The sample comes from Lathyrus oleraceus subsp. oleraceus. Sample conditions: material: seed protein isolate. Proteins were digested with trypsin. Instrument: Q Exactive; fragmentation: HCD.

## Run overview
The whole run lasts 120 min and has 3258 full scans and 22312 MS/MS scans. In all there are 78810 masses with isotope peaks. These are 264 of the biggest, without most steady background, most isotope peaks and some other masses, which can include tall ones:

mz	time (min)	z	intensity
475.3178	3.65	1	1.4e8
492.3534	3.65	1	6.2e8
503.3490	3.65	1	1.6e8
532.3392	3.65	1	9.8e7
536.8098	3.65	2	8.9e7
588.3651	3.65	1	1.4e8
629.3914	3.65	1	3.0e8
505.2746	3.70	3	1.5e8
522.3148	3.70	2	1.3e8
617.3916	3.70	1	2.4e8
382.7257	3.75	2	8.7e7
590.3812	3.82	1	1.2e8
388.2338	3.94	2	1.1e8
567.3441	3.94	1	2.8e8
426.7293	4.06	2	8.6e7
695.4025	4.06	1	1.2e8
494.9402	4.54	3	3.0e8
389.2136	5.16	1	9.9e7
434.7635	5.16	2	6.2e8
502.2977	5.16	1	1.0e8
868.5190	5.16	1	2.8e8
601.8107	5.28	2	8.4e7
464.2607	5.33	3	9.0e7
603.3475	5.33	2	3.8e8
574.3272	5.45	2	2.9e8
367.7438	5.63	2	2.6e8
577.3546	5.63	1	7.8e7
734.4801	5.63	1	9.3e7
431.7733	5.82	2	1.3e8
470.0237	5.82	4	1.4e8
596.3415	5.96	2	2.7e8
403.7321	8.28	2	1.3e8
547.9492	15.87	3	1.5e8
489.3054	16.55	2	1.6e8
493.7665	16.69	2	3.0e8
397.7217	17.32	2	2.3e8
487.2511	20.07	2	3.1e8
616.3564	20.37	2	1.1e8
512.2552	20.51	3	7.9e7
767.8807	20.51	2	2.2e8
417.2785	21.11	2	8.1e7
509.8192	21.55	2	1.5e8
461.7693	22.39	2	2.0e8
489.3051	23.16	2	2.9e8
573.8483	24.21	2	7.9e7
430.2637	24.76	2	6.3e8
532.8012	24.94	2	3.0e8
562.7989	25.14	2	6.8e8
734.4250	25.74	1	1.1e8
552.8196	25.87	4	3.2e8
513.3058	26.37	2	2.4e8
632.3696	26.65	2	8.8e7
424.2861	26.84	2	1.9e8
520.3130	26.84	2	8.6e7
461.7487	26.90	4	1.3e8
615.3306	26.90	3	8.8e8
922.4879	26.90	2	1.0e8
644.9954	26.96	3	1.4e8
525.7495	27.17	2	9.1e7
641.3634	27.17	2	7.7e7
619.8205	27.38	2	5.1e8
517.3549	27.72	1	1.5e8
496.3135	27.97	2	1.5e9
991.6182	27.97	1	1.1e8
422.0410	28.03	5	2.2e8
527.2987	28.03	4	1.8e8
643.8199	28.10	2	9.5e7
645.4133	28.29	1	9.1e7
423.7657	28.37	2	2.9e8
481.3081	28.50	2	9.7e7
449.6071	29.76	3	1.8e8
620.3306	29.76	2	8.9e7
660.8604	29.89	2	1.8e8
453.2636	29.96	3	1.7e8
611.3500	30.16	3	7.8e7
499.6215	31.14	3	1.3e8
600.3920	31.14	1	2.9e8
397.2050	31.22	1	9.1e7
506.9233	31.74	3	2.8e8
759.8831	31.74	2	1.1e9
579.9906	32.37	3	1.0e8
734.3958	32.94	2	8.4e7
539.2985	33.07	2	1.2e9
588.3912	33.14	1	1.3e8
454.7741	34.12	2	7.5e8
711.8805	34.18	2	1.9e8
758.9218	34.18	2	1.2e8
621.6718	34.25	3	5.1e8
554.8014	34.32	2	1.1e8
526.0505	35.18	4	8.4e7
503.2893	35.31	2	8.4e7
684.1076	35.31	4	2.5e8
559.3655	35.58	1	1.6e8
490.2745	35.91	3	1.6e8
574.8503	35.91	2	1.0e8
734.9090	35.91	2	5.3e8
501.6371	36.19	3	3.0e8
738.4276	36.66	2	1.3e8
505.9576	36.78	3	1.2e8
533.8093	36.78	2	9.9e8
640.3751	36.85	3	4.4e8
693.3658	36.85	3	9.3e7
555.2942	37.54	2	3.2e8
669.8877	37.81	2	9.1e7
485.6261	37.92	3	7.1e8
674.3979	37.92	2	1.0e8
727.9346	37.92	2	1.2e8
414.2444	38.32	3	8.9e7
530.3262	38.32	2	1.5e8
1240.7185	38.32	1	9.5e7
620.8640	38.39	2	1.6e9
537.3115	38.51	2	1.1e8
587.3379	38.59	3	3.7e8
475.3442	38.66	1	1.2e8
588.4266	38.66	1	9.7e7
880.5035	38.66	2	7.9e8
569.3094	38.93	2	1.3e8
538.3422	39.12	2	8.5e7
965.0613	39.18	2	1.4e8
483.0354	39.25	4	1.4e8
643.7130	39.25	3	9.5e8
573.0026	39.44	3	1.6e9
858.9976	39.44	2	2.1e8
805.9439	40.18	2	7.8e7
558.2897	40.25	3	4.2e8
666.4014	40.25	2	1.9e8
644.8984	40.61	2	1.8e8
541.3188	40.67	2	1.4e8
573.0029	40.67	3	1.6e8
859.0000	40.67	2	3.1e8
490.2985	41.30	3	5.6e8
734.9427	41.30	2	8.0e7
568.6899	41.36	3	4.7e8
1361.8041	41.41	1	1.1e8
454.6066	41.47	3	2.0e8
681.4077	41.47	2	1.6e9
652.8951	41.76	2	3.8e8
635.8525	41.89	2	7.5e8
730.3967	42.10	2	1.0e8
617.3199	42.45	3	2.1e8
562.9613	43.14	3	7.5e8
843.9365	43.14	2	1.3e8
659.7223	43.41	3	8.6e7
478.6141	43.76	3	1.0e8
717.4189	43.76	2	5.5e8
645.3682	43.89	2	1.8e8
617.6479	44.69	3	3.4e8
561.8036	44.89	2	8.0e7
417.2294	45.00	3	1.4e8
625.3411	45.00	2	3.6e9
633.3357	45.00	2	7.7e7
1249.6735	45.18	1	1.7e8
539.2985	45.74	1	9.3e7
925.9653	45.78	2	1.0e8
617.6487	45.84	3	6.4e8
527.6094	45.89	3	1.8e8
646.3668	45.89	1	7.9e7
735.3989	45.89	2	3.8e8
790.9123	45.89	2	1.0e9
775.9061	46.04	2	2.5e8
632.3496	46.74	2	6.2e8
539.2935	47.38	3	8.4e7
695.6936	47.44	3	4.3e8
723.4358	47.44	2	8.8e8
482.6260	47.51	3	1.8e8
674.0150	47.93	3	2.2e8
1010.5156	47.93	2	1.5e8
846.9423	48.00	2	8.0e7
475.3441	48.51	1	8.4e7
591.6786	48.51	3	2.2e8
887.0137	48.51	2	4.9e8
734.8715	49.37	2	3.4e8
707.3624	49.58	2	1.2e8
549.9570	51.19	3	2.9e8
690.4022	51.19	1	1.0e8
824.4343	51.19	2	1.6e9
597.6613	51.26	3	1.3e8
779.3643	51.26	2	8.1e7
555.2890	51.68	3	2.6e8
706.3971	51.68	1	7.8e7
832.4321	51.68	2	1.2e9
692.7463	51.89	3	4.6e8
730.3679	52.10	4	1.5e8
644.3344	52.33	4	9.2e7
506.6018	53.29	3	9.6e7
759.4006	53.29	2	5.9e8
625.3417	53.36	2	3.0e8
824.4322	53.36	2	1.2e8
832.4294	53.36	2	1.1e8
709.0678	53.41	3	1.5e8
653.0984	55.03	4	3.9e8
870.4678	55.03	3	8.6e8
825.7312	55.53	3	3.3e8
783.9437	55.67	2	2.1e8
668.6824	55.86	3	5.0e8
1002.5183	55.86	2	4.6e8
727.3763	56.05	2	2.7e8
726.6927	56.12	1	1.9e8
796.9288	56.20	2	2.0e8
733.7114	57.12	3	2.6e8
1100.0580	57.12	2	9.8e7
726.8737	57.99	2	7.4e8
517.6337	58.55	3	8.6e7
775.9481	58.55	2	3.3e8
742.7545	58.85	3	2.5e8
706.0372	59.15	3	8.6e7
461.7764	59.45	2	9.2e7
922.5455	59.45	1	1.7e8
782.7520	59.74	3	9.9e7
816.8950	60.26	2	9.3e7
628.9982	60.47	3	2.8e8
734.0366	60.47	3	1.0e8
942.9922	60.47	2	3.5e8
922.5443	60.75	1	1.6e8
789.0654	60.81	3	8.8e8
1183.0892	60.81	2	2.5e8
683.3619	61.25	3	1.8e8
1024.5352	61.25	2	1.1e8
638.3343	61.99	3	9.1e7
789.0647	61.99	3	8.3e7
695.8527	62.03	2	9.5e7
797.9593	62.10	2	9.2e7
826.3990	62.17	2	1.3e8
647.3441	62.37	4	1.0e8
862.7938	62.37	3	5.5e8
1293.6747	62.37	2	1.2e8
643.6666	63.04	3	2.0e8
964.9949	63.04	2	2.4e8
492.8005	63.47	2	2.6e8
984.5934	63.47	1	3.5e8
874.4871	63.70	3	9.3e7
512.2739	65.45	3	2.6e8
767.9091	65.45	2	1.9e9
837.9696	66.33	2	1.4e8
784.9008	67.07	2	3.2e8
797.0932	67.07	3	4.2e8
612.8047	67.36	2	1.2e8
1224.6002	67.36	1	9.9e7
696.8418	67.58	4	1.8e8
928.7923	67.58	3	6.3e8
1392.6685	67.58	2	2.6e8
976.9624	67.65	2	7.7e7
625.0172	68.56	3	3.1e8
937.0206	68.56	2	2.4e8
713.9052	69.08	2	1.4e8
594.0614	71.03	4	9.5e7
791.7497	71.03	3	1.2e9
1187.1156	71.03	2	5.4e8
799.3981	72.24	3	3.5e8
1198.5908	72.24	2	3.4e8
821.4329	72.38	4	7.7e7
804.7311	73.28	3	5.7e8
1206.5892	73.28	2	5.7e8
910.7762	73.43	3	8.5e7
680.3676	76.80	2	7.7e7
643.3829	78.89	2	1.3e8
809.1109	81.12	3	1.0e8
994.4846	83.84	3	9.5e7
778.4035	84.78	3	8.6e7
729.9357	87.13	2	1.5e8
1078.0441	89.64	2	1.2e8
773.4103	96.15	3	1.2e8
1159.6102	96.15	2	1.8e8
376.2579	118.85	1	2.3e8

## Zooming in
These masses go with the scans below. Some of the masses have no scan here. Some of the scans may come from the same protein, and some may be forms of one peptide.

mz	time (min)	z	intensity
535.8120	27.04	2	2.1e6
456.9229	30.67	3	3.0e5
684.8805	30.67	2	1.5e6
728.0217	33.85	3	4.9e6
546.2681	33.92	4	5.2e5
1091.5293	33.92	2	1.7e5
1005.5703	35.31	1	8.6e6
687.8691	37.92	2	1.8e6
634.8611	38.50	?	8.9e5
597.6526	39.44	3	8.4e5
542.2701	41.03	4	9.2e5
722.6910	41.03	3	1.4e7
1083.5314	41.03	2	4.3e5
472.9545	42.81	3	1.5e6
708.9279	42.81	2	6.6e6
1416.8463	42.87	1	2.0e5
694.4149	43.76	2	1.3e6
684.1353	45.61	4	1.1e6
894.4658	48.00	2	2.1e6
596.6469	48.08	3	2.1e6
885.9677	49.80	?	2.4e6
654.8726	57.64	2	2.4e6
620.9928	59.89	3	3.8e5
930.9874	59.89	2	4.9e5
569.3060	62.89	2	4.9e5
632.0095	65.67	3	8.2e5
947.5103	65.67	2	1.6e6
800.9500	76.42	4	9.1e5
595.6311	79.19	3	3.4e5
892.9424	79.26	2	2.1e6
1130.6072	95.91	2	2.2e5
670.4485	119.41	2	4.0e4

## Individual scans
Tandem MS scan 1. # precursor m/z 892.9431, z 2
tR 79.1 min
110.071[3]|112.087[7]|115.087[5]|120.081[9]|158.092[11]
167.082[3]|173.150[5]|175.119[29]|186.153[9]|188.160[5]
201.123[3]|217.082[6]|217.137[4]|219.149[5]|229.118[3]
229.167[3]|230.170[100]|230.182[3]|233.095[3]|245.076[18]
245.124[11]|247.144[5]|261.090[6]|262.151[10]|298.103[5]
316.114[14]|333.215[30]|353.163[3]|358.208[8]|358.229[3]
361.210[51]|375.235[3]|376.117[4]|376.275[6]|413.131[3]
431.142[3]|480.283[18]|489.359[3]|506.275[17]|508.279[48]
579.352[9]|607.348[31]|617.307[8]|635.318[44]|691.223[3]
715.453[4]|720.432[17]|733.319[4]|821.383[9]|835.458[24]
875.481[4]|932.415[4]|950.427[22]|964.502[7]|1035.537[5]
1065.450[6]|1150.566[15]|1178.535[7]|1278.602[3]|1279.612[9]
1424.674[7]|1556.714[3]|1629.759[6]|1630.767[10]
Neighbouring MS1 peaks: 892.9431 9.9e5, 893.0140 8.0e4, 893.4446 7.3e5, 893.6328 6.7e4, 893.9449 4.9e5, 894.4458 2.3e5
Shortlist: {"(+229.16)-MFVLDEADEMLSR": 0.99}
Source protein: RNA helicase (KIW84_013648, Q8H1A5)
Explained peaks: {"intact tag": 230.170, "b1": 361.210, "b2": 508.279, "y5": 635.318, "b3": 607.348, "a1": 333.215, "y1": 175.119, "b5": 835.458, "y8": 950.427, "a2": 480.283, "internal-DE": 245.076, "y4": 506.275, "b4": 720.432, "b8": 1150.566, "internal-DEA": 316.114, "y2-NH3": 245.124, "y1-NH3": 158.092, "y2": 262.151, "y7": 821.383, "imm. F": 120.081, "a3": 579.352, "b9": 1279.612, "y3-NH3": 358.208, "y5-H2O": 617.307, "imm. R-NH3": 112.087, "y10": 1178.535, "b6": 964.502, "y12": 1424.674, "internal-EM": 261.090, "y9": 1065.450, "internal-DE-CO": 217.082, "internal-DEA-H2O": 298.103, "b7": 1035.537, "internal-FV-CO": 219.149, "internal-FV": 247.144, "internal-DEM": 376.117, "y6-NH3": 733.319, "y8-H2O": 932.415, "internal-LD": 229.118, "y3": 375.235, "internal-LS": 201.123, "internal-EM-CO": 233.095, "internal-DEAD": 431.142}

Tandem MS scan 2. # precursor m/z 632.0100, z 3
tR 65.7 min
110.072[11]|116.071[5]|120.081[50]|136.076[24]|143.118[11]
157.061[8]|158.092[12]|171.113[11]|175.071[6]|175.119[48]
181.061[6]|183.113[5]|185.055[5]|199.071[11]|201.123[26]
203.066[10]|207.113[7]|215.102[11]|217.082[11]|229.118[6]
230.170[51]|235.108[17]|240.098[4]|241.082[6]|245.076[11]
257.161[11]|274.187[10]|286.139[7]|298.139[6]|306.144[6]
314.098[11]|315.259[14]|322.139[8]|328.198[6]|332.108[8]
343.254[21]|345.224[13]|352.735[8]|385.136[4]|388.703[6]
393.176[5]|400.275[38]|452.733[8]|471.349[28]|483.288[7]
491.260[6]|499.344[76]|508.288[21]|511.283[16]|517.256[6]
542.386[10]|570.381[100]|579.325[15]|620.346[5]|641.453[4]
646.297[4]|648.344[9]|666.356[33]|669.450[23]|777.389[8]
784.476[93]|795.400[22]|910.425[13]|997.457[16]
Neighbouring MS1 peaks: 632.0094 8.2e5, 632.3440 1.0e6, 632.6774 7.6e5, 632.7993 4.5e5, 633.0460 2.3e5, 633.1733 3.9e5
Shortlist: {"(+229.16)-IGVAVDLSDESAYAVR": 0.99}
Source protein: Universal stress protein phos34 (KIW84_044052, A0A9D5ASI6)
Explained peaks: {"b4": 570.381, "b6": 784.476, "b3": 499.344, "intact tag": 230.170, "y1": 175.119, "b2": 400.275, "y6": 666.356, "a3": 471.349, "internal-LS": 201.123, "imm. Y": 136.076, "b5": 669.450, "y7": 795.400, "b1": 343.254, "y4": 508.288, "internal-AY": 235.108, "y9": 997.457, "y5": 579.325, "a1": 315.259, "y8": 910.425, "y3": 345.224, "y1-NH3": 158.092, "internal-VD": 215.102, "internal-VA": 171.113, "internal-DE": 245.076, "internal-ES": 217.082, "internal-VA-CO": 143.118, "y2-NH3": 257.161, "internal-ES-H2O": 199.071, "internal-SDE-H2O": 314.098, "a4": 542.386, "y2": 274.187, "internal-SD": 203.066, "y6-H2O": 648.344, "internal-SDE": 332.108, "y7-H2O": 777.389, "internal-SAY": 322.139, "internal-AY-CO": 207.113, "internal-AVD": 286.139, "internal-AYA": 306.144, "y3-NH3": 328.198, "internal-SD-CO": 175.071, "y4-NH3": 491.260, "internal-DL": 229.118, "internal-SD-H2O": 185.055, "internal-SAYA": 393.176, "internal-LS-H2O": 183.113, "a5": 641.453}

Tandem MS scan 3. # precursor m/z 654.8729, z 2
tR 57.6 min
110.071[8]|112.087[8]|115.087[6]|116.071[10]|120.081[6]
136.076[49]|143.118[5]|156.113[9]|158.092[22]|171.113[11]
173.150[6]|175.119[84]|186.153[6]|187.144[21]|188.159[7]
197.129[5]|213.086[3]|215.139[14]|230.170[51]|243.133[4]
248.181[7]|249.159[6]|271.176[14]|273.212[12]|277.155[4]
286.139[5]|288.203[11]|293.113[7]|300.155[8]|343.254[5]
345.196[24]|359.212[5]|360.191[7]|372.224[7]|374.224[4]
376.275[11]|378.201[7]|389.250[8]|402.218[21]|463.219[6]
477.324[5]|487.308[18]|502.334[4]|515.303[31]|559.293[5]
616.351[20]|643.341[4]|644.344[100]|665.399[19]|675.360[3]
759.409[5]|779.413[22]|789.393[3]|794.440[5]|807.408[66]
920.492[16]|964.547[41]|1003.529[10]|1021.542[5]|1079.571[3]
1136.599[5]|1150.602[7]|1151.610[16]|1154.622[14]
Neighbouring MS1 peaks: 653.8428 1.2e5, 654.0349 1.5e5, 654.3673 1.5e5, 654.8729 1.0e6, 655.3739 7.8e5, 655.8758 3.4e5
Shortlist: {"(+229.16)-DGLEYITLR": 0.99}
Source protein: 20 kDa chaperonin, chloroplastic (KIW84_013778, A0A9D5GY82)
Explained peaks: {"b4": 644.344, "y1": 175.119, "b5": 807.408, "intact tag": 230.170, "imm. Y": 136.076, "y8": 964.547, "b3": 515.303, "b1": 345.196, "a5": 779.413, "y1-NH3": 158.092, "internal-IT-CO": 187.144, "b2": 402.218, "a4": 616.351, "y5": 665.399, "a3": 487.308, "b6": 920.492, "internal-IT": 215.139, "y2-NH3": 271.176, "y2": 288.203, "internal-GL": 171.113, "b7-H2O": 1003.529, "internal-GLE": 300.155, "imm. R-NH3": 112.087, "y3": 389.250, "internal-YIT": 378.201, "internal-EY": 293.113, "internal-YIT-H2O": 360.191, "y3-NH3": 372.224, "internal-GLEY": 463.219, "internal-YI-CO": 249.159, "internal-IT-H2O": 197.129, "internal-GL-CO": 143.118, "b7": 1021.542, "y6": 794.440, "a2": 374.224, "y4": 502.334, "internal-YI": 277.155, "internal-LE": 243.133, "b5-H2O": 789.393}

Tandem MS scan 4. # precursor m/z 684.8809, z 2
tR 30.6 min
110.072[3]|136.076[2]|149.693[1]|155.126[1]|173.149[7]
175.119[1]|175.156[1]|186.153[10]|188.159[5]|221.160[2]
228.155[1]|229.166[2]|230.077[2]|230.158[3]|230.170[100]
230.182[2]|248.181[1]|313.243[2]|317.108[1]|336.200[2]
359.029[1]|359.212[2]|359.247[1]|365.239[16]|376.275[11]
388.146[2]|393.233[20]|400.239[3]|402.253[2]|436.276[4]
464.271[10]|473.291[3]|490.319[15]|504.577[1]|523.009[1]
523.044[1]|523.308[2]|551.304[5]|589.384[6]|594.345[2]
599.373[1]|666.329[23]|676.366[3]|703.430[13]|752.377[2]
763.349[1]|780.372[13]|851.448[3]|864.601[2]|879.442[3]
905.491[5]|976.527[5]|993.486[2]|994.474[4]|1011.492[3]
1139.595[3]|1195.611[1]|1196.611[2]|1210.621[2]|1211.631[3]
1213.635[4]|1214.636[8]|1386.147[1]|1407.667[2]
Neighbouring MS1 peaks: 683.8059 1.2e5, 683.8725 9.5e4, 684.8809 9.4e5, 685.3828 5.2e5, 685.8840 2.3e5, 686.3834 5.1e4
Shortlist: {"(+229.16)-YASDNVNK(+229.16)": 0.99}
Source protein: Ras- protein RABD2a (KIW84_046334, A0A9D5AYG3)
Explained peaks: {"intact tag": 230.170, "b4": 666.329, "b1": 393.233, "a1": 365.239, "y2": 490.319, "y4": 703.430, "b5": 780.372, "y1": 376.275, "b2": 464.271, "y3": 589.384, "b3": 551.304, "y7": 976.527, "y6": 905.491, "a2": 436.276, "y2-NH3": 473.291, "b6": 879.442, "p-NH3++": 676.366, "a6": 851.448, "a5": 752.377, "imm. Y": 136.076, "b7": 993.486, "internal-ASDN": 388.146, "internal-DN": 230.077, "a3": 523.308, "internal-SDN": 317.108, "b5-NH3": 763.349, "y1-NH3": 359.247}

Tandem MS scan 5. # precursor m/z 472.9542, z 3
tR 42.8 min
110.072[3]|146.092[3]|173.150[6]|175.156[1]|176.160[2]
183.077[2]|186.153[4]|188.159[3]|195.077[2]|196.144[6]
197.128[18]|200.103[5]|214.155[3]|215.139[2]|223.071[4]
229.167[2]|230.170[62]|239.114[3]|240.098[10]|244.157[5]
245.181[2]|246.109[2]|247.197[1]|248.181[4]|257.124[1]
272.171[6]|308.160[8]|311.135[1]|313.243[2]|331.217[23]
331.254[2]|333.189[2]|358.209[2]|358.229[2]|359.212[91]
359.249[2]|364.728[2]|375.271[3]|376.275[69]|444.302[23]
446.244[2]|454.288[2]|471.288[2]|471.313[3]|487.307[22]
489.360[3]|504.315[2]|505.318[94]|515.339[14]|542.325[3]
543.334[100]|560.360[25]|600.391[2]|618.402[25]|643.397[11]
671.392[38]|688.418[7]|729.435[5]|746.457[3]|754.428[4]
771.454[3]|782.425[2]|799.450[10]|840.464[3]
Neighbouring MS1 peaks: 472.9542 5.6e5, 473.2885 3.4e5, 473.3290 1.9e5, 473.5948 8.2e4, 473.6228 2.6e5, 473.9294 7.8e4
Shortlist: {"(+229.16)-ELAQQIEK(+229.16)": 0.99}
Source protein: RNA helicase (KIW84_013648, Q8H1A5)
Explained peaks: {"b3": 543.334, "y2": 505.318, "b1": 359.212, "y1": 376.275, "intact tag": 230.170, "b4": 671.392, "y3": 618.402, "a1": 331.217, "a2": 444.302, "y2-H2O": 487.307, "a3": 515.339, "a4": 643.397, "b5": 799.450, "y4-NH3": 729.435, "y2-H2O++": 244.157, "internal-AQ": 200.103, "y4": 746.457, "a5": 771.454, "y4-H2O++": 364.728, "b5-NH3": 782.425, "y1-NH3": 359.249, "y3-H2O": 600.391, "b2-H2O": 454.288, "internal-QQ": 257.124}

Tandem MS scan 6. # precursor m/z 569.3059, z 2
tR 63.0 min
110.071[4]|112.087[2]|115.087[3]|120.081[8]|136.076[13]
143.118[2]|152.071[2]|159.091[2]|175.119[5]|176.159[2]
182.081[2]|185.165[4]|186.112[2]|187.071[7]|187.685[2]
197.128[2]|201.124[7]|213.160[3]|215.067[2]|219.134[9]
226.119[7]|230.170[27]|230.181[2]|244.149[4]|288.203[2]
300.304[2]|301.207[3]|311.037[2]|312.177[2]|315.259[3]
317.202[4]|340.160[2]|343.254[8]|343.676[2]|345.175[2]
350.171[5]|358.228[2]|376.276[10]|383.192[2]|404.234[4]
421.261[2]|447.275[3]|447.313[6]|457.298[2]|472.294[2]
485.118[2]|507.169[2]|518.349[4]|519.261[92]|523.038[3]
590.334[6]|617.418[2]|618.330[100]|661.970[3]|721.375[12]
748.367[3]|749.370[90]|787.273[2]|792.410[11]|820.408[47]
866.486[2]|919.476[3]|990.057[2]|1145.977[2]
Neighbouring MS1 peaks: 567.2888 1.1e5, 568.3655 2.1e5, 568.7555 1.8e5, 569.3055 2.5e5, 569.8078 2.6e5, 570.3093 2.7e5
Shortlist: {"(+229.16)-SSDVMAVLS": 0.99}
Source protein: 20 kDa chaperonin, chloroplastic (KIW84_013778, A0A9D5GY82)
Explained peaks: {"b4": 618.330, "b3": 519.261, "b5": 749.370, "b6": 820.408, "intact tag": 230.170, "a5": 721.375, "a6": 792.410, "y2": 219.134, "y2-H2O": 201.124, "a4": 590.334, "b1": 317.202, "b2": 404.234, "internal-VL-CO": 185.165, "b7": 919.476, "internal-VL": 213.160}

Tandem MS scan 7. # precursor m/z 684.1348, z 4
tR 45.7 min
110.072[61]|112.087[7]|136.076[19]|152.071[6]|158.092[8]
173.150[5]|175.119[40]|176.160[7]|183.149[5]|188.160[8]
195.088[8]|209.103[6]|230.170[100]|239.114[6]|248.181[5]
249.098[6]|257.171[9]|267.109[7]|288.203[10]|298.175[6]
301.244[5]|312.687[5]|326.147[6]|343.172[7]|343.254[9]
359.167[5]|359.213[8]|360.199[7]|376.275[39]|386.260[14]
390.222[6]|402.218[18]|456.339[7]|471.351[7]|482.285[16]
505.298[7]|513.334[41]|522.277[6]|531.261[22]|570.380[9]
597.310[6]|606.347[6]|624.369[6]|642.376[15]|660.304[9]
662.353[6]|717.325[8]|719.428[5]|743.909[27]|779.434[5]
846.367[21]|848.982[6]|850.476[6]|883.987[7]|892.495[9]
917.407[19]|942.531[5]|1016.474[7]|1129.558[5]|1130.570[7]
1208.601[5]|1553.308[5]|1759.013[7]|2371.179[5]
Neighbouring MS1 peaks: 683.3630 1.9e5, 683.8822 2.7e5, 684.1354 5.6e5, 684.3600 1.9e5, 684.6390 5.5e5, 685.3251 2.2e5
Shortlist: {"(+229.16)-EGDEGEAVIK(+229.16)PLSVAHEHK(+229.16) selected as M+1": 0.99}
Source protein: Universal stress protein phos34 (KIW84_044052, A0A9D5ASI6)
Explained peaks: {"intact tag": 230.170, "imm. H": 110.072, "y2": 513.334, "y1": 376.275, "b10++": 743.909, "b3": 531.261, "b6": 846.367, "b7": 917.407, "y3": 642.376, "y2++": 257.171, "b13++": 892.495, "b4": 660.304, "b1": 359.213, "b5": 717.325, "b8": 1016.474, "internal-IK(+229.16)": 471.351, "b13-NH3++": 883.987, "internal-HE": 267.109, "b9 iso1": 1130.570, "internal-PLS": 298.175, "internal-HE-CO": 239.114, "b12++": 848.982, "internal-AH": 209.103, "y3-H2O": 624.369, "y4++": 390.222, "internal-HE-H2O": 249.098, "y5": 850.476, "b9": 1129.558, "y3-H2O++": 312.687, "y4": 779.434}

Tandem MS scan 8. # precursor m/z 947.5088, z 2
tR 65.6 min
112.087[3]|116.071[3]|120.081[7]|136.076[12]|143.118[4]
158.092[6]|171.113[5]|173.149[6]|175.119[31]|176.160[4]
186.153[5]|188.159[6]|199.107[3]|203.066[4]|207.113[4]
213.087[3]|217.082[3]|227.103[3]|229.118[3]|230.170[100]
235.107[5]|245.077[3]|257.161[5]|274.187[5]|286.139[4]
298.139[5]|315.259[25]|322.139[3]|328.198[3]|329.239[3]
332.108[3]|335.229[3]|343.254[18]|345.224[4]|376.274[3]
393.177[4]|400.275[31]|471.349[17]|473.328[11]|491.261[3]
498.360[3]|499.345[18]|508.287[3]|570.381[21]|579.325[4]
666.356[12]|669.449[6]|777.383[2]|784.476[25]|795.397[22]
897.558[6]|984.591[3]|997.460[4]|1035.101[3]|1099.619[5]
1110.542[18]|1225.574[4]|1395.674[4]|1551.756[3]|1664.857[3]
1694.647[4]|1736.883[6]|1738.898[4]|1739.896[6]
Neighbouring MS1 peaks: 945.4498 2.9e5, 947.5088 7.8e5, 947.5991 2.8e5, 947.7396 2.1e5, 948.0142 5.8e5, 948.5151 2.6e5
Same neutral mass as scan 2, in a different charge state and at about the same time. The peaks in common include that scan's y1, y2, y3, y4, y5, y6, y7 and y9.
Shortlist: {"(+229.16)-IGVAVDLSDESAYAVR": 0.99}
Source protein: Universal stress protein phos34 (KIW84_044052, A0A9D5ASI6)
Explained peaks: {"intact tag": 230.170, "b2": 400.275, "y1": 175.119, "b6": 784.476, "a1": 315.259, "y7": 795.397, "b4": 570.381, "b3": 499.345, "y10": 1110.542, "b1": 343.254, "a3": 471.349, "imm. Y": 136.076, "y6": 666.356, "b5": 669.449, "y1-NH3": 158.092, "b7": 897.558, "internal-VA": 171.113, "b9": 1099.619, "y2-NH3": 257.161, "internal-AY": 235.107, "y2": 274.187, "internal-AVD": 286.139, "internal-VA-CO": 143.118, "y3": 345.224, "y13": 1395.674, "internal-SD": 203.066, "internal-AY-CO": 207.113, "internal-SAYA": 393.177, "y5": 579.325, "y9": 997.460, "y11": 1225.574, "internal-SDE": 332.108, "y4-NH3": 491.261, "imm. R-NH3": 112.087, "y15": 1551.756, "y4": 508.287, "internal-ES": 217.082, "internal-DL": 229.118, "internal-SAY": 322.139, "internal-DE": 245.077, "y3-NH3": 328.198, "b8": 984.591, "y7-H2O": 777.383}

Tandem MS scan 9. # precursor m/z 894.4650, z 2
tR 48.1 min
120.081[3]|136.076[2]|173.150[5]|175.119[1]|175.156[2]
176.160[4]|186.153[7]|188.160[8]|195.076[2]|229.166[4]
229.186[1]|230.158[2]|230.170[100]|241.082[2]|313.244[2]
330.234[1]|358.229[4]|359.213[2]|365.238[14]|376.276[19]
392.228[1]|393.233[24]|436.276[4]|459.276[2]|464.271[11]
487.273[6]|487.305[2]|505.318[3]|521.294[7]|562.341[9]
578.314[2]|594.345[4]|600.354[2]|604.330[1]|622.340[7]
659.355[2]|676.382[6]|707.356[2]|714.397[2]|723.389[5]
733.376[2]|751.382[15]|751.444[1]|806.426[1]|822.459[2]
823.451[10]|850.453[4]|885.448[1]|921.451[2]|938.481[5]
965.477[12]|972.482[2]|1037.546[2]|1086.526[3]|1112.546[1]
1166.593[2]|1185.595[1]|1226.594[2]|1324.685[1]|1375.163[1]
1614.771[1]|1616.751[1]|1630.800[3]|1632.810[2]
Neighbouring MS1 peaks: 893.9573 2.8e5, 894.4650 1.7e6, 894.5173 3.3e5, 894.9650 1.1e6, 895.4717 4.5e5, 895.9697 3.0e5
Shortlist: {"(+229.16)-YAGTEVDFNGEK(+229.16)": 0.99}
Source protein: 20 kDa chaperonin, chloroplastic (KIW84_013778, A0A9D5GY82)
Explained peaks: {"intact tag": 230.170, "b1": 393.233, "y1": 376.276, "b5": 751.382, "a1": 365.238, "b7": 965.477, "b2": 464.271, "y5": 823.451, "y3": 562.341, "b4": 622.340, "b3": 521.294, "y4": 676.382, "y6": 938.481, "a5": 723.389, "a2": 436.276, "a4": 594.345, "b6": 850.453, "imm. F": 120.081, "y2": 505.318, "imm. Y": 136.076, "a6": 822.459, "b9": 1226.594, "y7": 1037.546, "y4-NH3": 659.355, "y6-NH3": 921.451, "y8": 1166.593, "b5-H2O": 733.376, "y2-H2O": 487.305, "y5-NH3": 806.426, "b8": 1112.546, "b4-H2O": 604.330}

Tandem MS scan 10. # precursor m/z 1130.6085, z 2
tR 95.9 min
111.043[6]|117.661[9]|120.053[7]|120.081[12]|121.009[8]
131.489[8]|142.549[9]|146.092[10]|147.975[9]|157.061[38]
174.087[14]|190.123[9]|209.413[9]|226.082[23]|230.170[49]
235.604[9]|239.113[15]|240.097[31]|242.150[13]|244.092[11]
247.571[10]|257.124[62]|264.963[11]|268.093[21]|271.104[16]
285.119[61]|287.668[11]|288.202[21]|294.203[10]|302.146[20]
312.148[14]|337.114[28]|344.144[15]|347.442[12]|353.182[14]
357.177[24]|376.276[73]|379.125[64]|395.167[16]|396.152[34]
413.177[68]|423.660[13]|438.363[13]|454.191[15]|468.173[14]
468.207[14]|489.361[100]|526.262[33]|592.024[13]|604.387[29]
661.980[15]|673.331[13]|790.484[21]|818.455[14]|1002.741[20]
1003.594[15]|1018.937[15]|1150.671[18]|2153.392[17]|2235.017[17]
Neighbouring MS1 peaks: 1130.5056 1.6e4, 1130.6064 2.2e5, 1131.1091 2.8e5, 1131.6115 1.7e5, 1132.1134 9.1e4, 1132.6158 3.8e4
Shortlist: no peptide assigned

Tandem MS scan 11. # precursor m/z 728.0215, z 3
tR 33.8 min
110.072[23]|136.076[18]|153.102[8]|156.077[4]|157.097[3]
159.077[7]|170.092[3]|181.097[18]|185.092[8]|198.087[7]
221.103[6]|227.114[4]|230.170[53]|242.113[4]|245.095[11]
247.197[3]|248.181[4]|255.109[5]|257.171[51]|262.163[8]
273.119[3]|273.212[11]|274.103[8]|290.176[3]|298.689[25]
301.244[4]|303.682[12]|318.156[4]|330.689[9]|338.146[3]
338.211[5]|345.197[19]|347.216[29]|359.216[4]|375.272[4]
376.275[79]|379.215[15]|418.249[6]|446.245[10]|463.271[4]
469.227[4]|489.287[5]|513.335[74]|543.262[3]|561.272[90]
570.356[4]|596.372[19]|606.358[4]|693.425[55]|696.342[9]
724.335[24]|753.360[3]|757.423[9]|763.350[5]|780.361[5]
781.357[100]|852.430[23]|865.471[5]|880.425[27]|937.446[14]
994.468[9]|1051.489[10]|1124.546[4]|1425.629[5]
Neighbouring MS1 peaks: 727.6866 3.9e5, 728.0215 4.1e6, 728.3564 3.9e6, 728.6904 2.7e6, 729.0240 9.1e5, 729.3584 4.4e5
Shortlist: {"(+229.16)-DTDYGVGGGTTGDPM(+15.99)HK(+229.16)": 0.99}
Source protein: Uncharacterized protein (KIW84_064889, A0A9D4WDY2)
Explained peaks: {"b5": 781.357, "b3": 561.272, "y1": 376.275, "y2": 513.335, "y4-CH4SO": 693.425, "intact tag": 230.170, "y2++": 257.171, "y4-CH4SO++": 347.216, "b6": 880.425, "y3-CH4SO++": 298.689, "b4": 724.335, "imm. H": 110.072, "a6": 852.430, "b1": 345.197, "y3-CH4SO": 596.372, "imm. Y": 136.076, "y4++": 379.215, "b7": 937.446, "internal-PM(+15.99)": 245.095, "b9": 1051.489, "b2": 446.245, "y4": 757.423, "y3++": 330.689, "b8": 994.468, "a4": 696.342, "internal-TGD": 274.103, "internal-GT": 159.077, "a2": 418.249, "y6-CH4SO": 865.471, "b13": 1425.629, "b5-H2O": 763.350, "internal-GV": 157.097, "a5": 753.360, "internal-GGGT": 273.119, "b3-H2O": 543.262}

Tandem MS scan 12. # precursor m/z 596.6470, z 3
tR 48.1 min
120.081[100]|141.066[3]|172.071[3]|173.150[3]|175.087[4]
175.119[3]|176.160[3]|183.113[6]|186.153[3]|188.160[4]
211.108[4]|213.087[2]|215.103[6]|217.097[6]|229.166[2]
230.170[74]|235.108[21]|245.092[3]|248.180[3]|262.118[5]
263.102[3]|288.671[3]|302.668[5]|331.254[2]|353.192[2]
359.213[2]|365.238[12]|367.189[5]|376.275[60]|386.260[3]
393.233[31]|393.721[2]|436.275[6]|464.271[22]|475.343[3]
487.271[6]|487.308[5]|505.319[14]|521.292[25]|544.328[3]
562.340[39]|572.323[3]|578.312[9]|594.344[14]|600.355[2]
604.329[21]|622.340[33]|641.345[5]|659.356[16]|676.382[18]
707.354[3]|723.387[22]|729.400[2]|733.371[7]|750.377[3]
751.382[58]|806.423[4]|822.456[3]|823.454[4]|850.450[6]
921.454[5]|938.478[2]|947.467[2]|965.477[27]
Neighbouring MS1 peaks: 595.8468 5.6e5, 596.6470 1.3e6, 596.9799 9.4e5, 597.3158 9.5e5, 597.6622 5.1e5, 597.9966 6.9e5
Same neutral mass as scan 9, at another charge and at about the same time. Shared peaks include that scan's b6, b7, y1, y2, y3, y4, y5 and y6.
Shortlist: {"(+229.16)-YAGTEVDFNGEK(+229.16)": 0.99}
Source protein: 20 kDa chaperonin, chloroplastic (KIW84_013778, A0A9D5GY82)
Explained peaks: {"imm. F": 120.081, "intact tag": 230.170, "y1": 376.275, "b5": 751.382, "y3": 562.340, "b4": 622.340, "b1": 393.233, "b7": 965.477, "b3": 521.292, "a5": 723.387, "b2": 464.271, "b4-H2O": 604.329, "internal-DF-CO": 235.108, "y4": 676.382, "y4-NH3": 659.356, "a4": 594.344, "y2": 505.319, "a1": 365.238, "b5-H2O": 733.371, "a2": 436.275, "internal-VD": 215.103, "b6": 850.450, "y2-H2O": 487.308, "internal-FN": 262.118, "y6-NH3": 921.454, "y5-NH3": 806.423, "y5": 823.454, "y3-H2O": 544.328, "internal-DF": 263.102, "a6": 822.456, "internal-NG": 172.071, "b7-H2O": 947.467, "y6": 938.478}

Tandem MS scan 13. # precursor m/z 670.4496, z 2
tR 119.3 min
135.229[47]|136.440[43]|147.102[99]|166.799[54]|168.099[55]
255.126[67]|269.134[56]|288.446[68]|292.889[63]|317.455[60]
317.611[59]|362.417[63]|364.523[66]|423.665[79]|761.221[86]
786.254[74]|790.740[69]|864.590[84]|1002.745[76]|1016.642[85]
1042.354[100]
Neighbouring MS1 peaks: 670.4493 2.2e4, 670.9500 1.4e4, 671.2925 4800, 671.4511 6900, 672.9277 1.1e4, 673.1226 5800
Shortlist: no reliable match

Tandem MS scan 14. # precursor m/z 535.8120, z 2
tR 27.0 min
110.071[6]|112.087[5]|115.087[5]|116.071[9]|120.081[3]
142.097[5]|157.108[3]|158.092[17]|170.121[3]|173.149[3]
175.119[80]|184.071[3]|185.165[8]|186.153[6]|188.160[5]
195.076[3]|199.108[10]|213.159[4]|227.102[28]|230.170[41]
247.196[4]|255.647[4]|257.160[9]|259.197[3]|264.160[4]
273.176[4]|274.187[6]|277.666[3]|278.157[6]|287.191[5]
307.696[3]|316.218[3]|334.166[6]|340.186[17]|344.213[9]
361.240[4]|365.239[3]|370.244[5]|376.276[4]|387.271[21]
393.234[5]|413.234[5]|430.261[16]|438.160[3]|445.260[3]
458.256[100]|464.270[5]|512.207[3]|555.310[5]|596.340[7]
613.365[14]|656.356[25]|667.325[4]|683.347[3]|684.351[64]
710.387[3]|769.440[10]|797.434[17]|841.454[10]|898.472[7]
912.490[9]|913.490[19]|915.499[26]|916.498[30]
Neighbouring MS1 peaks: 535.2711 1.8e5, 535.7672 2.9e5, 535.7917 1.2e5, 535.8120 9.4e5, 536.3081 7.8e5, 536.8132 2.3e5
Shortlist: {"(+229.16)-GGNPELVR": 0.99}
Source protein: serine--tRNA ligase (KIW84_064047, A0A9D5AAJ3)
Explained peaks: {"b3": 458.256, "y1": 175.119, "b5": 684.351, "intact tag": 230.170, "internal-PE": 227.102, "a5": 656.356, "y3": 387.271, "y1-NH3": 158.092, "b6": 797.434, "internal-PEL": 340.186, "a3": 430.261, "y5": 613.365, "a6": 769.440, "internal-PE-CO": 199.108, "y2-NH3": 257.160, "b2": 344.213, "internal-LV-CO": 185.165, "y5-NH3": 596.340, "y2": 274.187, "imm. R-NH3": 112.087, "b4": 555.310, "b1": 287.191, "y3-NH3": 370.244, "internal-LV": 213.159, "b5-NH3": 667.325, "a2": 316.218, "y6-NH3": 710.387, "a1": 259.197, "y1-H2O": 157.108}

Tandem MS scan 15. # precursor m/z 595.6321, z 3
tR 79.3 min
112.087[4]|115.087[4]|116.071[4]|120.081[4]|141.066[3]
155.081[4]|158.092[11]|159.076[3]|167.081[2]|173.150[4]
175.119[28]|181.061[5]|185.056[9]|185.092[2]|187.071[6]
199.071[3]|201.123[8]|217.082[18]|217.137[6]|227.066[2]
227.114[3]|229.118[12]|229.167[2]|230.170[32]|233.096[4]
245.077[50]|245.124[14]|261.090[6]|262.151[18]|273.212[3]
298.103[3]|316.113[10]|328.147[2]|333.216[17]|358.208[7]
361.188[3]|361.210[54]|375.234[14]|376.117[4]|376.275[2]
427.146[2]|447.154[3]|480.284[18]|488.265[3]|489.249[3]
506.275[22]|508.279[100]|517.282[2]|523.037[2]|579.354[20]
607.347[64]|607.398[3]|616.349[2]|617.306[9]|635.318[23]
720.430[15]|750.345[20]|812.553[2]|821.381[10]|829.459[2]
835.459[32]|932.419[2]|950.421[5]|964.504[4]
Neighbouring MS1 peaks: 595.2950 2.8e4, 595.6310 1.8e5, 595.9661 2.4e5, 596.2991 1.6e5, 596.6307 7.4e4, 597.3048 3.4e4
Same neutral mass as scan 1, in a different charge state and at about the same time. Recurring here: scan 1's b6, y1, y2, y3, y4, y5, y7 and y8.
Shortlist: {"(+229.16)-MFVLDEADEMLSR": 0.99}
Source protein: RNA helicase (KIW84_013648, Q8H1A5)
Explained peaks: {"b2": 508.279, "b3": 607.347, "b1": 361.210, "internal-DE": 245.077, "intact tag": 230.170, "b5": 835.459, "y1": 175.119, "y5": 635.318, "y4": 506.275, "a3": 579.354, "y6": 750.345, "a2": 480.284, "y2": 262.151, "internal-DE-CO": 217.082, "a1": 333.216, "b4": 720.430, "y3": 375.234, "y2-NH3": 245.124, "internal-LD": 229.118, "y1-NH3": 158.092, "internal-DEA": 316.113, "y7": 821.381, "y5-H2O": 617.306, "internal-LS": 201.123, "y3-NH3": 358.208, "internal-EM": 261.090, "internal-AD": 187.071, "y8": 950.421, "imm. R-NH3": 112.087, "imm. F": 120.081, "internal-DEM": 376.117, "b6": 964.504, "internal-EM-CO": 233.096, "internal-AD-CO": 159.076, "internal-DEA-H2O": 298.103, "y4-NH3": 489.249, "internal-ADEM": 447.154, "y4-H2O": 488.265, "y8-H2O": 932.419, "internal-DE-H2O": 227.066}

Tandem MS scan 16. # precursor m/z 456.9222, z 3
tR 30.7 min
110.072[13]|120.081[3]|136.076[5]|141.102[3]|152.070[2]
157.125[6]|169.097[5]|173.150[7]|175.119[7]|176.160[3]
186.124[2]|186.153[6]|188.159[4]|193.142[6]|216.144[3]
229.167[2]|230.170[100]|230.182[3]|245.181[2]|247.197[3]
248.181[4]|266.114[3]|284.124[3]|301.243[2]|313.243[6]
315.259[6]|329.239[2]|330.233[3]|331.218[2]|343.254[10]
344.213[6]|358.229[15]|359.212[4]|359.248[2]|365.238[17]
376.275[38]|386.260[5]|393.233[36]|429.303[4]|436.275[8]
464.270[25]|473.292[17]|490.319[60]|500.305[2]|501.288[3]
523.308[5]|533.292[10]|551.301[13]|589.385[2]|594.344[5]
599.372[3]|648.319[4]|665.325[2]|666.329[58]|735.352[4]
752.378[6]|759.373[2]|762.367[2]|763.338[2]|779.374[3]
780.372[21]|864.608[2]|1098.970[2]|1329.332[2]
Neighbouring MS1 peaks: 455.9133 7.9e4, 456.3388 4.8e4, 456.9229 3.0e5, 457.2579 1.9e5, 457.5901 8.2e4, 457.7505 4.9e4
Same neutral mass as scan 4, in a different charge state and at about the same time. Recurring here: scan 4's b1, b2, b3, b4, b5, y1, y2 and y3.
Shortlist: {"(+229.16)-YASDNVNK(+229.16)": 0.99}
Source protein: Ras- protein RABD2a (KIW84_046334, A0A9D5AYG3)
Explained peaks: {"intact tag": 230.170, "y2": 490.319, "b4": 666.329, "y1": 376.275, "b1": 393.233, "b2": 464.270, "b5": 780.372, "y2-NH3": 473.292, "a1": 365.238, "b3": 551.301, "b3-H2O": 533.292, "a2": 436.275, "a5": 752.378, "a3": 523.308, "imm. Y": 136.076, "b4-H2O": 648.319, "y3": 589.385, "b5-NH3": 763.338, "b5-H2O": 762.367, "y1-NH3": 359.248}

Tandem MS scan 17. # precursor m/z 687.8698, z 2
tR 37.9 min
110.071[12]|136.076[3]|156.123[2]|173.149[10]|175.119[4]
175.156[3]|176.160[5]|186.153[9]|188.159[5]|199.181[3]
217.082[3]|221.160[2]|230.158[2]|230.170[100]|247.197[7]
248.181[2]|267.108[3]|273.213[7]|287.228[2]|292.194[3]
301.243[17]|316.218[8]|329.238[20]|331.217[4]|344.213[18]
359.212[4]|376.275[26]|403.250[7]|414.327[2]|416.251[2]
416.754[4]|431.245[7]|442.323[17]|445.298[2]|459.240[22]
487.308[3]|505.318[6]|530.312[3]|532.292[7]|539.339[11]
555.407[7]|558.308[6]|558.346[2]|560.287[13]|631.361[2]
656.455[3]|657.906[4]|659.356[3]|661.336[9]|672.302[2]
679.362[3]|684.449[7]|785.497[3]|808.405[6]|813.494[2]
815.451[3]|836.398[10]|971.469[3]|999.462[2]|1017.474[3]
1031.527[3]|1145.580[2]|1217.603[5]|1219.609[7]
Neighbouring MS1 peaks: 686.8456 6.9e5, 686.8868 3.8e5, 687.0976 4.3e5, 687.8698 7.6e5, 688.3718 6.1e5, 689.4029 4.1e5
Shortlist: {"(+229.16)-NSEEFYK(+229.16)": 0.90}
Source protein: serine--tRNA ligase (KIW84_064047, A0A9D5AAJ3)
Explained peaks: {"intact tag": 230.170, "y1": 376.275, "b1": 344.213, "b3": 560.287, "y2": 539.339, "b5": 836.398, "a1": 316.218, "b2": 431.245, "a3": 532.292, "a2": 403.250, "a5": 808.405, "imm. Y": 136.076, "a6": 971.469, "y4": 815.451, "p-NH3++": 679.362, "y6": 1031.527, "b6": 999.462, "b4-NH3": 672.302}

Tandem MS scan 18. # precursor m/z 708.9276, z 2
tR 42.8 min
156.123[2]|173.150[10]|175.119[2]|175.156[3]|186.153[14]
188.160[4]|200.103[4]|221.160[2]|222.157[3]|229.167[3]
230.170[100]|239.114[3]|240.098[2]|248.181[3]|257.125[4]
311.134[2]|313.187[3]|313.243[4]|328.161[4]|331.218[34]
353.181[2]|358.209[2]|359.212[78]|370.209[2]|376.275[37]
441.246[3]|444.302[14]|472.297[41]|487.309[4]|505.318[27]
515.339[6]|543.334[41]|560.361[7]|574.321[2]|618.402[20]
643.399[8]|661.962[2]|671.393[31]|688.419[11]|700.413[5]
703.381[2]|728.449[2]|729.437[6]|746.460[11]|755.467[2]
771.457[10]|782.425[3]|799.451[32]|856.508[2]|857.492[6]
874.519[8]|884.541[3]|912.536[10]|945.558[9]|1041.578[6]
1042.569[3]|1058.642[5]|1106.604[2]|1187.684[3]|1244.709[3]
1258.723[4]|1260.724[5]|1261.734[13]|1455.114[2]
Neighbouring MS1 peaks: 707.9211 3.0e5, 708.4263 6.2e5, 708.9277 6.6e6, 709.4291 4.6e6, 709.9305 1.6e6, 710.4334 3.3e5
The same neutral mass as scan 5, at another charge and at about the same time. Recurring here: scan 5's b1, b3, b4, b5, y1, y2, y3 and y4.
Shortlist: {"(+229.16)-ELAQQIEK(+229.16)": 0.99}
Source protein: RNA helicase (KIW84_013648, Q8H1A5)
Explained peaks: {"intact tag": 230.170, "b1": 359.212, "b3": 543.334, "b2": 472.297, "y1": 376.275, "a1": 331.218, "b5": 799.451, "b4": 671.393, "y2": 505.318, "y3": 618.402, "a2": 444.302, "y4": 746.460, "b6": 912.536, "a5": 771.457, "y6": 945.558, "y5": 874.519, "a4": 643.399, "y4-NH3": 729.437, "b7": 1041.578, "y5-NH3": 857.492, "a3": 515.339, "y7": 1058.642, "p-NH3++": 700.413, "internal-QQ": 257.125, "y2-H2O": 487.309, "internal-AQQ": 328.161, "internal-AQ": 200.103, "internal-LAQ": 313.187, "internal-LAQQ": 441.246, "b5-NH3": 782.425, "a6": 884.541, "y4-H2O": 728.449, "y5-H2O": 856.508, "internal-QQI": 370.209}

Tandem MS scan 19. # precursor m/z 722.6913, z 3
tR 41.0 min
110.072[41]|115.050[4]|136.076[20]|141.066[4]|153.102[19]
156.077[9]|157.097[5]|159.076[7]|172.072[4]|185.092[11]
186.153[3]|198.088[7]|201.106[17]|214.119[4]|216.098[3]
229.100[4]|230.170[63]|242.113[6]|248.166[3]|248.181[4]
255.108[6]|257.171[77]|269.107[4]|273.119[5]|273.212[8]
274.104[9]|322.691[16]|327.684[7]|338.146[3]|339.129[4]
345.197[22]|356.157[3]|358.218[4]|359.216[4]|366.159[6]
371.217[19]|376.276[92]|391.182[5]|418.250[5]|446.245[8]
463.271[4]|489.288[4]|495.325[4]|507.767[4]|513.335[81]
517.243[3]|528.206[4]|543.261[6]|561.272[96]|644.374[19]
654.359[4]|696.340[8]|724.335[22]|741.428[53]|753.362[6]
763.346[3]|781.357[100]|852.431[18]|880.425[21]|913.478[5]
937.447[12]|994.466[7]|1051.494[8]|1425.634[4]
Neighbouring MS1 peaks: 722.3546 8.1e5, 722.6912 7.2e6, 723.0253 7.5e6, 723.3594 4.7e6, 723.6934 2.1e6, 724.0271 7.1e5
Compared with scan 11, this peptide measures about 15.99 Da lighter. Recurring here: scan 11's b6, b7, b8, b9, b13, y1, y2 and y2++. Moved by the same mass, divided by the ion's charge: scan 11's y3++ to 322.691, y4 to 741.428, y4++ to 371.217.
Shortlist: {"(+229.16)-DTDYGVGGGTTGDPMHK(+229.16)": 0.99}
Source protein: Uncharacterized protein (KIW84_064889, A0A9D4WDY2)
Explained peaks: {"b5": 781.357, "b3": 561.272, "y1": 376.276, "y2": 513.335, "y2++": 257.171, "intact tag": 230.170, "y4": 741.428, "imm. H": 110.072, "b4": 724.335, "b1": 345.197, "b6": 880.425, "imm. Y": 136.076, "y4++": 371.217, "y3": 644.374, "a6": 852.431, "internal-PM-CO": 201.106, "y3++": 322.691, "b7": 937.447, "internal-TGD": 274.104, "a4": 696.340, "b9": 1051.494, "b2": 446.245, "b8": 994.466, "internal-GT": 159.076, "internal-GGT-H2O": 198.088, "internal-PMH": 366.159, "b3-H2O": 543.261, "a5": 753.362, "a2": 418.250, "internal-GV": 157.097, "internal-GGGT": 273.119, "y6": 913.478, "b13": 1425.634, "y2-H2O": 495.325, "internal-PM": 229.100, "internal-GGG": 172.072, "internal-GG": 115.050, "internal-GT-H2O": 141.066, "y7++": 507.767, "internal-MH": 269.107, "internal-GVG": 214.119, "b5-H2O": 763.346, "internal-GGT": 216.098}

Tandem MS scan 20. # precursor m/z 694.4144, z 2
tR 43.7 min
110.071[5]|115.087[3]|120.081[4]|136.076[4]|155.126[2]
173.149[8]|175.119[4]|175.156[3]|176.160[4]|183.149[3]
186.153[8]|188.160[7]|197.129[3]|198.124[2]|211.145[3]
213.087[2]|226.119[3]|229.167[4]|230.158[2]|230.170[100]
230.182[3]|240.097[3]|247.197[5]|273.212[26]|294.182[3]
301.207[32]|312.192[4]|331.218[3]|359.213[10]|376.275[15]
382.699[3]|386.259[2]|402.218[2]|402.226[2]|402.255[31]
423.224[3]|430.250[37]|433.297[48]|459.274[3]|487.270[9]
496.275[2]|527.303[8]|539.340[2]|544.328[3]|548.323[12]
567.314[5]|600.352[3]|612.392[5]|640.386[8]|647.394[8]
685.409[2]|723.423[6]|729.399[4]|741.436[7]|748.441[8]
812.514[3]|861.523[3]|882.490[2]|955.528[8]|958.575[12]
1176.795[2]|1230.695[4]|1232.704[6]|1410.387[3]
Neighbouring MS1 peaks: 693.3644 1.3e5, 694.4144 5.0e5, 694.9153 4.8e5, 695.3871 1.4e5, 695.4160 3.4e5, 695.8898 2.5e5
Shortlist: {"(+229.16)-AEPLTVDGK(+229.16)": 0.99}
Source protein: Protein disulfide-isomerase 5-2 (KIW84_065079, A0A9D4WEF3)
Explained peaks: {"intact tag": 230.170, "y2": 433.297, "b2": 430.250, "b1": 301.207, "a2": 402.255, "a1": 273.212, "y1": 376.275, "y7": 958.575, "y3": 548.323, "b4": 640.386, "y4": 647.394, "y5": 748.441, "b7": 955.528, "b3": 527.303, "b5": 741.436, "b5-H2O": 723.423, "a4": 612.392, "internal-PLT": 312.192, "internal-PL": 211.145, "internal-PLT-H2O": 294.182, "internal-PL-CO": 183.149, "y6": 861.523, "p-H2O++": 685.409}

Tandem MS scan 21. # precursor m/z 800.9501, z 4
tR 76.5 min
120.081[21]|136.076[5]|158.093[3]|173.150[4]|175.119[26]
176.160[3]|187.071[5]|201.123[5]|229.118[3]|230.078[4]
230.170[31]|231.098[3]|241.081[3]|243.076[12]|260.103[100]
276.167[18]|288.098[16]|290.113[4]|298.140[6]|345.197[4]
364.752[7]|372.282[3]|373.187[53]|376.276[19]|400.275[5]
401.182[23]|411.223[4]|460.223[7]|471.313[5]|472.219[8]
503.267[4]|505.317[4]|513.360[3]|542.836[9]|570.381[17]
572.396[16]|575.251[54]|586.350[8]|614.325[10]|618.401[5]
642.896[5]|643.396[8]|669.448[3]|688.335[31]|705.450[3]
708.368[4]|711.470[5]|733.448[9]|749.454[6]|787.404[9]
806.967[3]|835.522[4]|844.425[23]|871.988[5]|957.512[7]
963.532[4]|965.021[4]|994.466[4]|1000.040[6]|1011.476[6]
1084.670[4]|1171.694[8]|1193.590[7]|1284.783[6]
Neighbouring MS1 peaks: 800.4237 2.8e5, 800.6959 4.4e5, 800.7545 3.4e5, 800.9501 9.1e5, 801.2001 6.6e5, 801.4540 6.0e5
Shortlist: {"(+229.16)-DDDIVGILETDDIK(+229.16)DLK(+229.16)PLNDR selected as M+1": 0.99}
Source protein: 20 kDa chaperonin, chloroplastic (KIW84_013778, A0A9D5GY82)
Explained peaks: {"b3": 575.251, "b4": 688.335, "intact tag": 230.170, "y1": 175.119, "b6": 844.425, "y5": 614.325, "y7++": 542.836, "b5": 787.404, "b2": 460.223, "b7": 957.512, "y10++": 835.522, "y7": 1084.670, "b1": 345.197, "y1-NH3": 158.093}

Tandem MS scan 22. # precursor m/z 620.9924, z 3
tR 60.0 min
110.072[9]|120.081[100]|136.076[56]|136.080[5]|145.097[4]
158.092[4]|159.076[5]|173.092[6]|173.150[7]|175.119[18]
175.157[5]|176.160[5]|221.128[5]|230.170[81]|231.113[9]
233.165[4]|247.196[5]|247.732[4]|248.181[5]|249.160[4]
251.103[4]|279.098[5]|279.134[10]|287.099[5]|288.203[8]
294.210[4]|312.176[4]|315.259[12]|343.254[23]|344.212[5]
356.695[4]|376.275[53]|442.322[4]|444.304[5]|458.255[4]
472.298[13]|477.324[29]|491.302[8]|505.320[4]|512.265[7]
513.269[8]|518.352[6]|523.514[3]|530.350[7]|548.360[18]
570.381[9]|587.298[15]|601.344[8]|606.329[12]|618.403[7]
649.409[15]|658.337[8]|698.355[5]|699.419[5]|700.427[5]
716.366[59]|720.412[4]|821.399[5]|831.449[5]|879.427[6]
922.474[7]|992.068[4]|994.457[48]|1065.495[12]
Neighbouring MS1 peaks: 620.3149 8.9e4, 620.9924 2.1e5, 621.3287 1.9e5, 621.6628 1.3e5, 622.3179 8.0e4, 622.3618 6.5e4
Shortlist: {"(+229.16)-LEEDYDAFTATK(+229.16)": 0.99}
Source protein: Universal stress protein phos34 (KIW84_044052, A0A9D5ASI6)
Explained peaks: {"imm. F": 120.081, "intact tag": 230.170, "b4": 716.366, "imm. Y": 136.076, "y1": 376.275, "b6": 994.457, "y2": 477.324, "b1": 343.254, "y3": 548.360, "y4": 649.409, "b2": 472.298, "a1": 315.259, "b7": 1065.495, "b3": 601.344, "y3-H2O": 530.350, "b5": 879.427, "internal-TA": 173.092, "a2": 444.304, "b4-H2O": 698.355, "internal-DY": 279.098, "internal-DY-CO": 251.103, "internal-TA-CO": 145.097}

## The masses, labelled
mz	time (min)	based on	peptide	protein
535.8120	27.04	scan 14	(+229.16)-GGNPELVR	serine--tRNA ligase (A0A9D5AAJ3)
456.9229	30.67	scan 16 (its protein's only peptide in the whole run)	(+229.16)-YASDNVNK(+229.16)	Ras- protein RABD2a (A0A9D5AYG3) (rests on one peptide)
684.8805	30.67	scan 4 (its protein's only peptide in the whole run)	(+229.16)-YASDNVNK(+229.16)	Ras- protein RABD2a (A0A9D5AYG3) (rests on one peptide)
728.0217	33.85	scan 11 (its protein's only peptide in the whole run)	(+229.16)-DTDYGVGGGTTGDPM(+15.99)HK(+229.16)	Uncharacterized protein (A0A9D4WDY2) (rests on one peptide)
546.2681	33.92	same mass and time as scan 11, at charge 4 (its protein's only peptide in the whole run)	(+229.16)-DTDYGVGGGTTGDPM(+15.99)HK(+229.16)	Uncharacterized protein (A0A9D4WDY2) (rests on one peptide)
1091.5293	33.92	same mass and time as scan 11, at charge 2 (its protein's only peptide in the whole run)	(+229.16)-DTDYGVGGGTTGDPM(+15.99)HK(+229.16)	Uncharacterized protein (A0A9D4WDY2) (rests on one peptide)
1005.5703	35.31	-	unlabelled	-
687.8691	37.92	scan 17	(+229.16)-NSEEFYK(+229.16)	serine--tRNA ligase (A0A9D5AAJ3)
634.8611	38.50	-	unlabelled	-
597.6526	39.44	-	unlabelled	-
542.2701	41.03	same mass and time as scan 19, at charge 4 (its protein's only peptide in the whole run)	(+229.16)-DTDYGVGGGTTGDPMHK(+229.16)	Uncharacterized protein (A0A9D4WDY2) (rests on one peptide)
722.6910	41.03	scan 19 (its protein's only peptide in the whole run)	(+229.16)-DTDYGVGGGTTGDPMHK(+229.16)	Uncharacterized protein (A0A9D4WDY2) (rests on one peptide)
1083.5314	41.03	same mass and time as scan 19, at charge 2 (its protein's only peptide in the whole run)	(+229.16)-DTDYGVGGGTTGDPMHK(+229.16)	Uncharacterized protein (A0A9D4WDY2) (rests on one peptide)
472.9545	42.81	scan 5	(+229.16)-ELAQQIEK(+229.16)	RNA helicase (Q8H1A5)
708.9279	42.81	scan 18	(+229.16)-ELAQQIEK(+229.16)	RNA helicase (Q8H1A5)
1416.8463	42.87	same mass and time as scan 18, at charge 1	(+229.16)-ELAQQIEK(+229.16)	RNA helicase (Q8H1A5)
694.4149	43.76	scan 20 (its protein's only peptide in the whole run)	(+229.16)-AEPLTVDGK(+229.16)	Protein disulfide-isomerase 5-2 (A0A9D4WEF3) (rests on one peptide)
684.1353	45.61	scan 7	(+229.16)-EGDEGEAVIK(+229.16)PLSVAHEHK(+229.16) selected as M+1	Universal stress protein phos34 (A0A9D5ASI6)
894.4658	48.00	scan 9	(+229.16)-YAGTEVDFNGEK(+229.16)	20 kDa chaperonin, chloroplastic (A0A9D5GY82)
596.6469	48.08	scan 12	(+229.16)-YAGTEVDFNGEK(+229.16)	20 kDa chaperonin, chloroplastic (A0A9D5GY82)
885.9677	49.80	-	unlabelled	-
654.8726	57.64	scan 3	(+229.16)-DGLEYITLR	20 kDa chaperonin, chloroplastic (A0A9D5GY82)
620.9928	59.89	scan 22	(+229.16)-LEEDYDAFTATK(+229.16)	Universal stress protein phos34 (A0A9D5ASI6)
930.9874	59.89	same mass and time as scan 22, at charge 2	(+229.16)-LEEDYDAFTATK(+229.16)	Universal stress protein phos34 (A0A9D5ASI6)
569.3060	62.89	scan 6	(+229.16)-SSDVMAVLS	20 kDa chaperonin, chloroplastic (A0A9D5GY82)
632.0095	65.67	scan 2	(+229.16)-IGVAVDLSDESAYAVR	Universal stress protein phos34 (A0A9D5ASI6)
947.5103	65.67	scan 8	(+229.16)-IGVAVDLSDESAYAVR	Universal stress protein phos34 (A0A9D5ASI6)
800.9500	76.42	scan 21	(+229.16)-DDDIVGILETDDIK(+229.16)DLK(+229.16)PLNDR selected as M+1	20 kDa chaperonin, chloroplastic (A0A9D5GY82)
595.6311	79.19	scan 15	(+229.16)-MFVLDEADEMLSR	RNA helicase (Q8H1A5)
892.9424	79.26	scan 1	(+229.16)-MFVLDEADEMLSR	RNA helicase (Q8H1A5)
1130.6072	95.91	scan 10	unlabelled	-
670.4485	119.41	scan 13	unlabelled	-

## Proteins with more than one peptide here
- Scans 1, 5, 15 and 18: 2 peptides of RNA helicase (KIW84_013648, Q8H1A5). These scans cover residues 119-126 and 185-197 of its 413 residues.
- Scans 2, 7, 8 and 22: 3 peptides of Universal stress protein phos34 (KIW84_044052, A0A9D5ASI6). These scans cover residues 45-60, 125-136 and 230-248 of its 329 residues.
- Scans 3, 6, 9, 12 and 21: 4 peptides of 20 kDa chaperonin, chloroplastic (KIW84_013778, A0A9D5GY82). These scans cover residues 129-140, 146-167 and 237-254 of its 254 residues.
- Scans 14 and 17: 2 peptides of serine--tRNA ligase (KIW84_064047, A0A9D5AAJ3). These scans cover residues 12-19 and 311-317 of its 446 residues.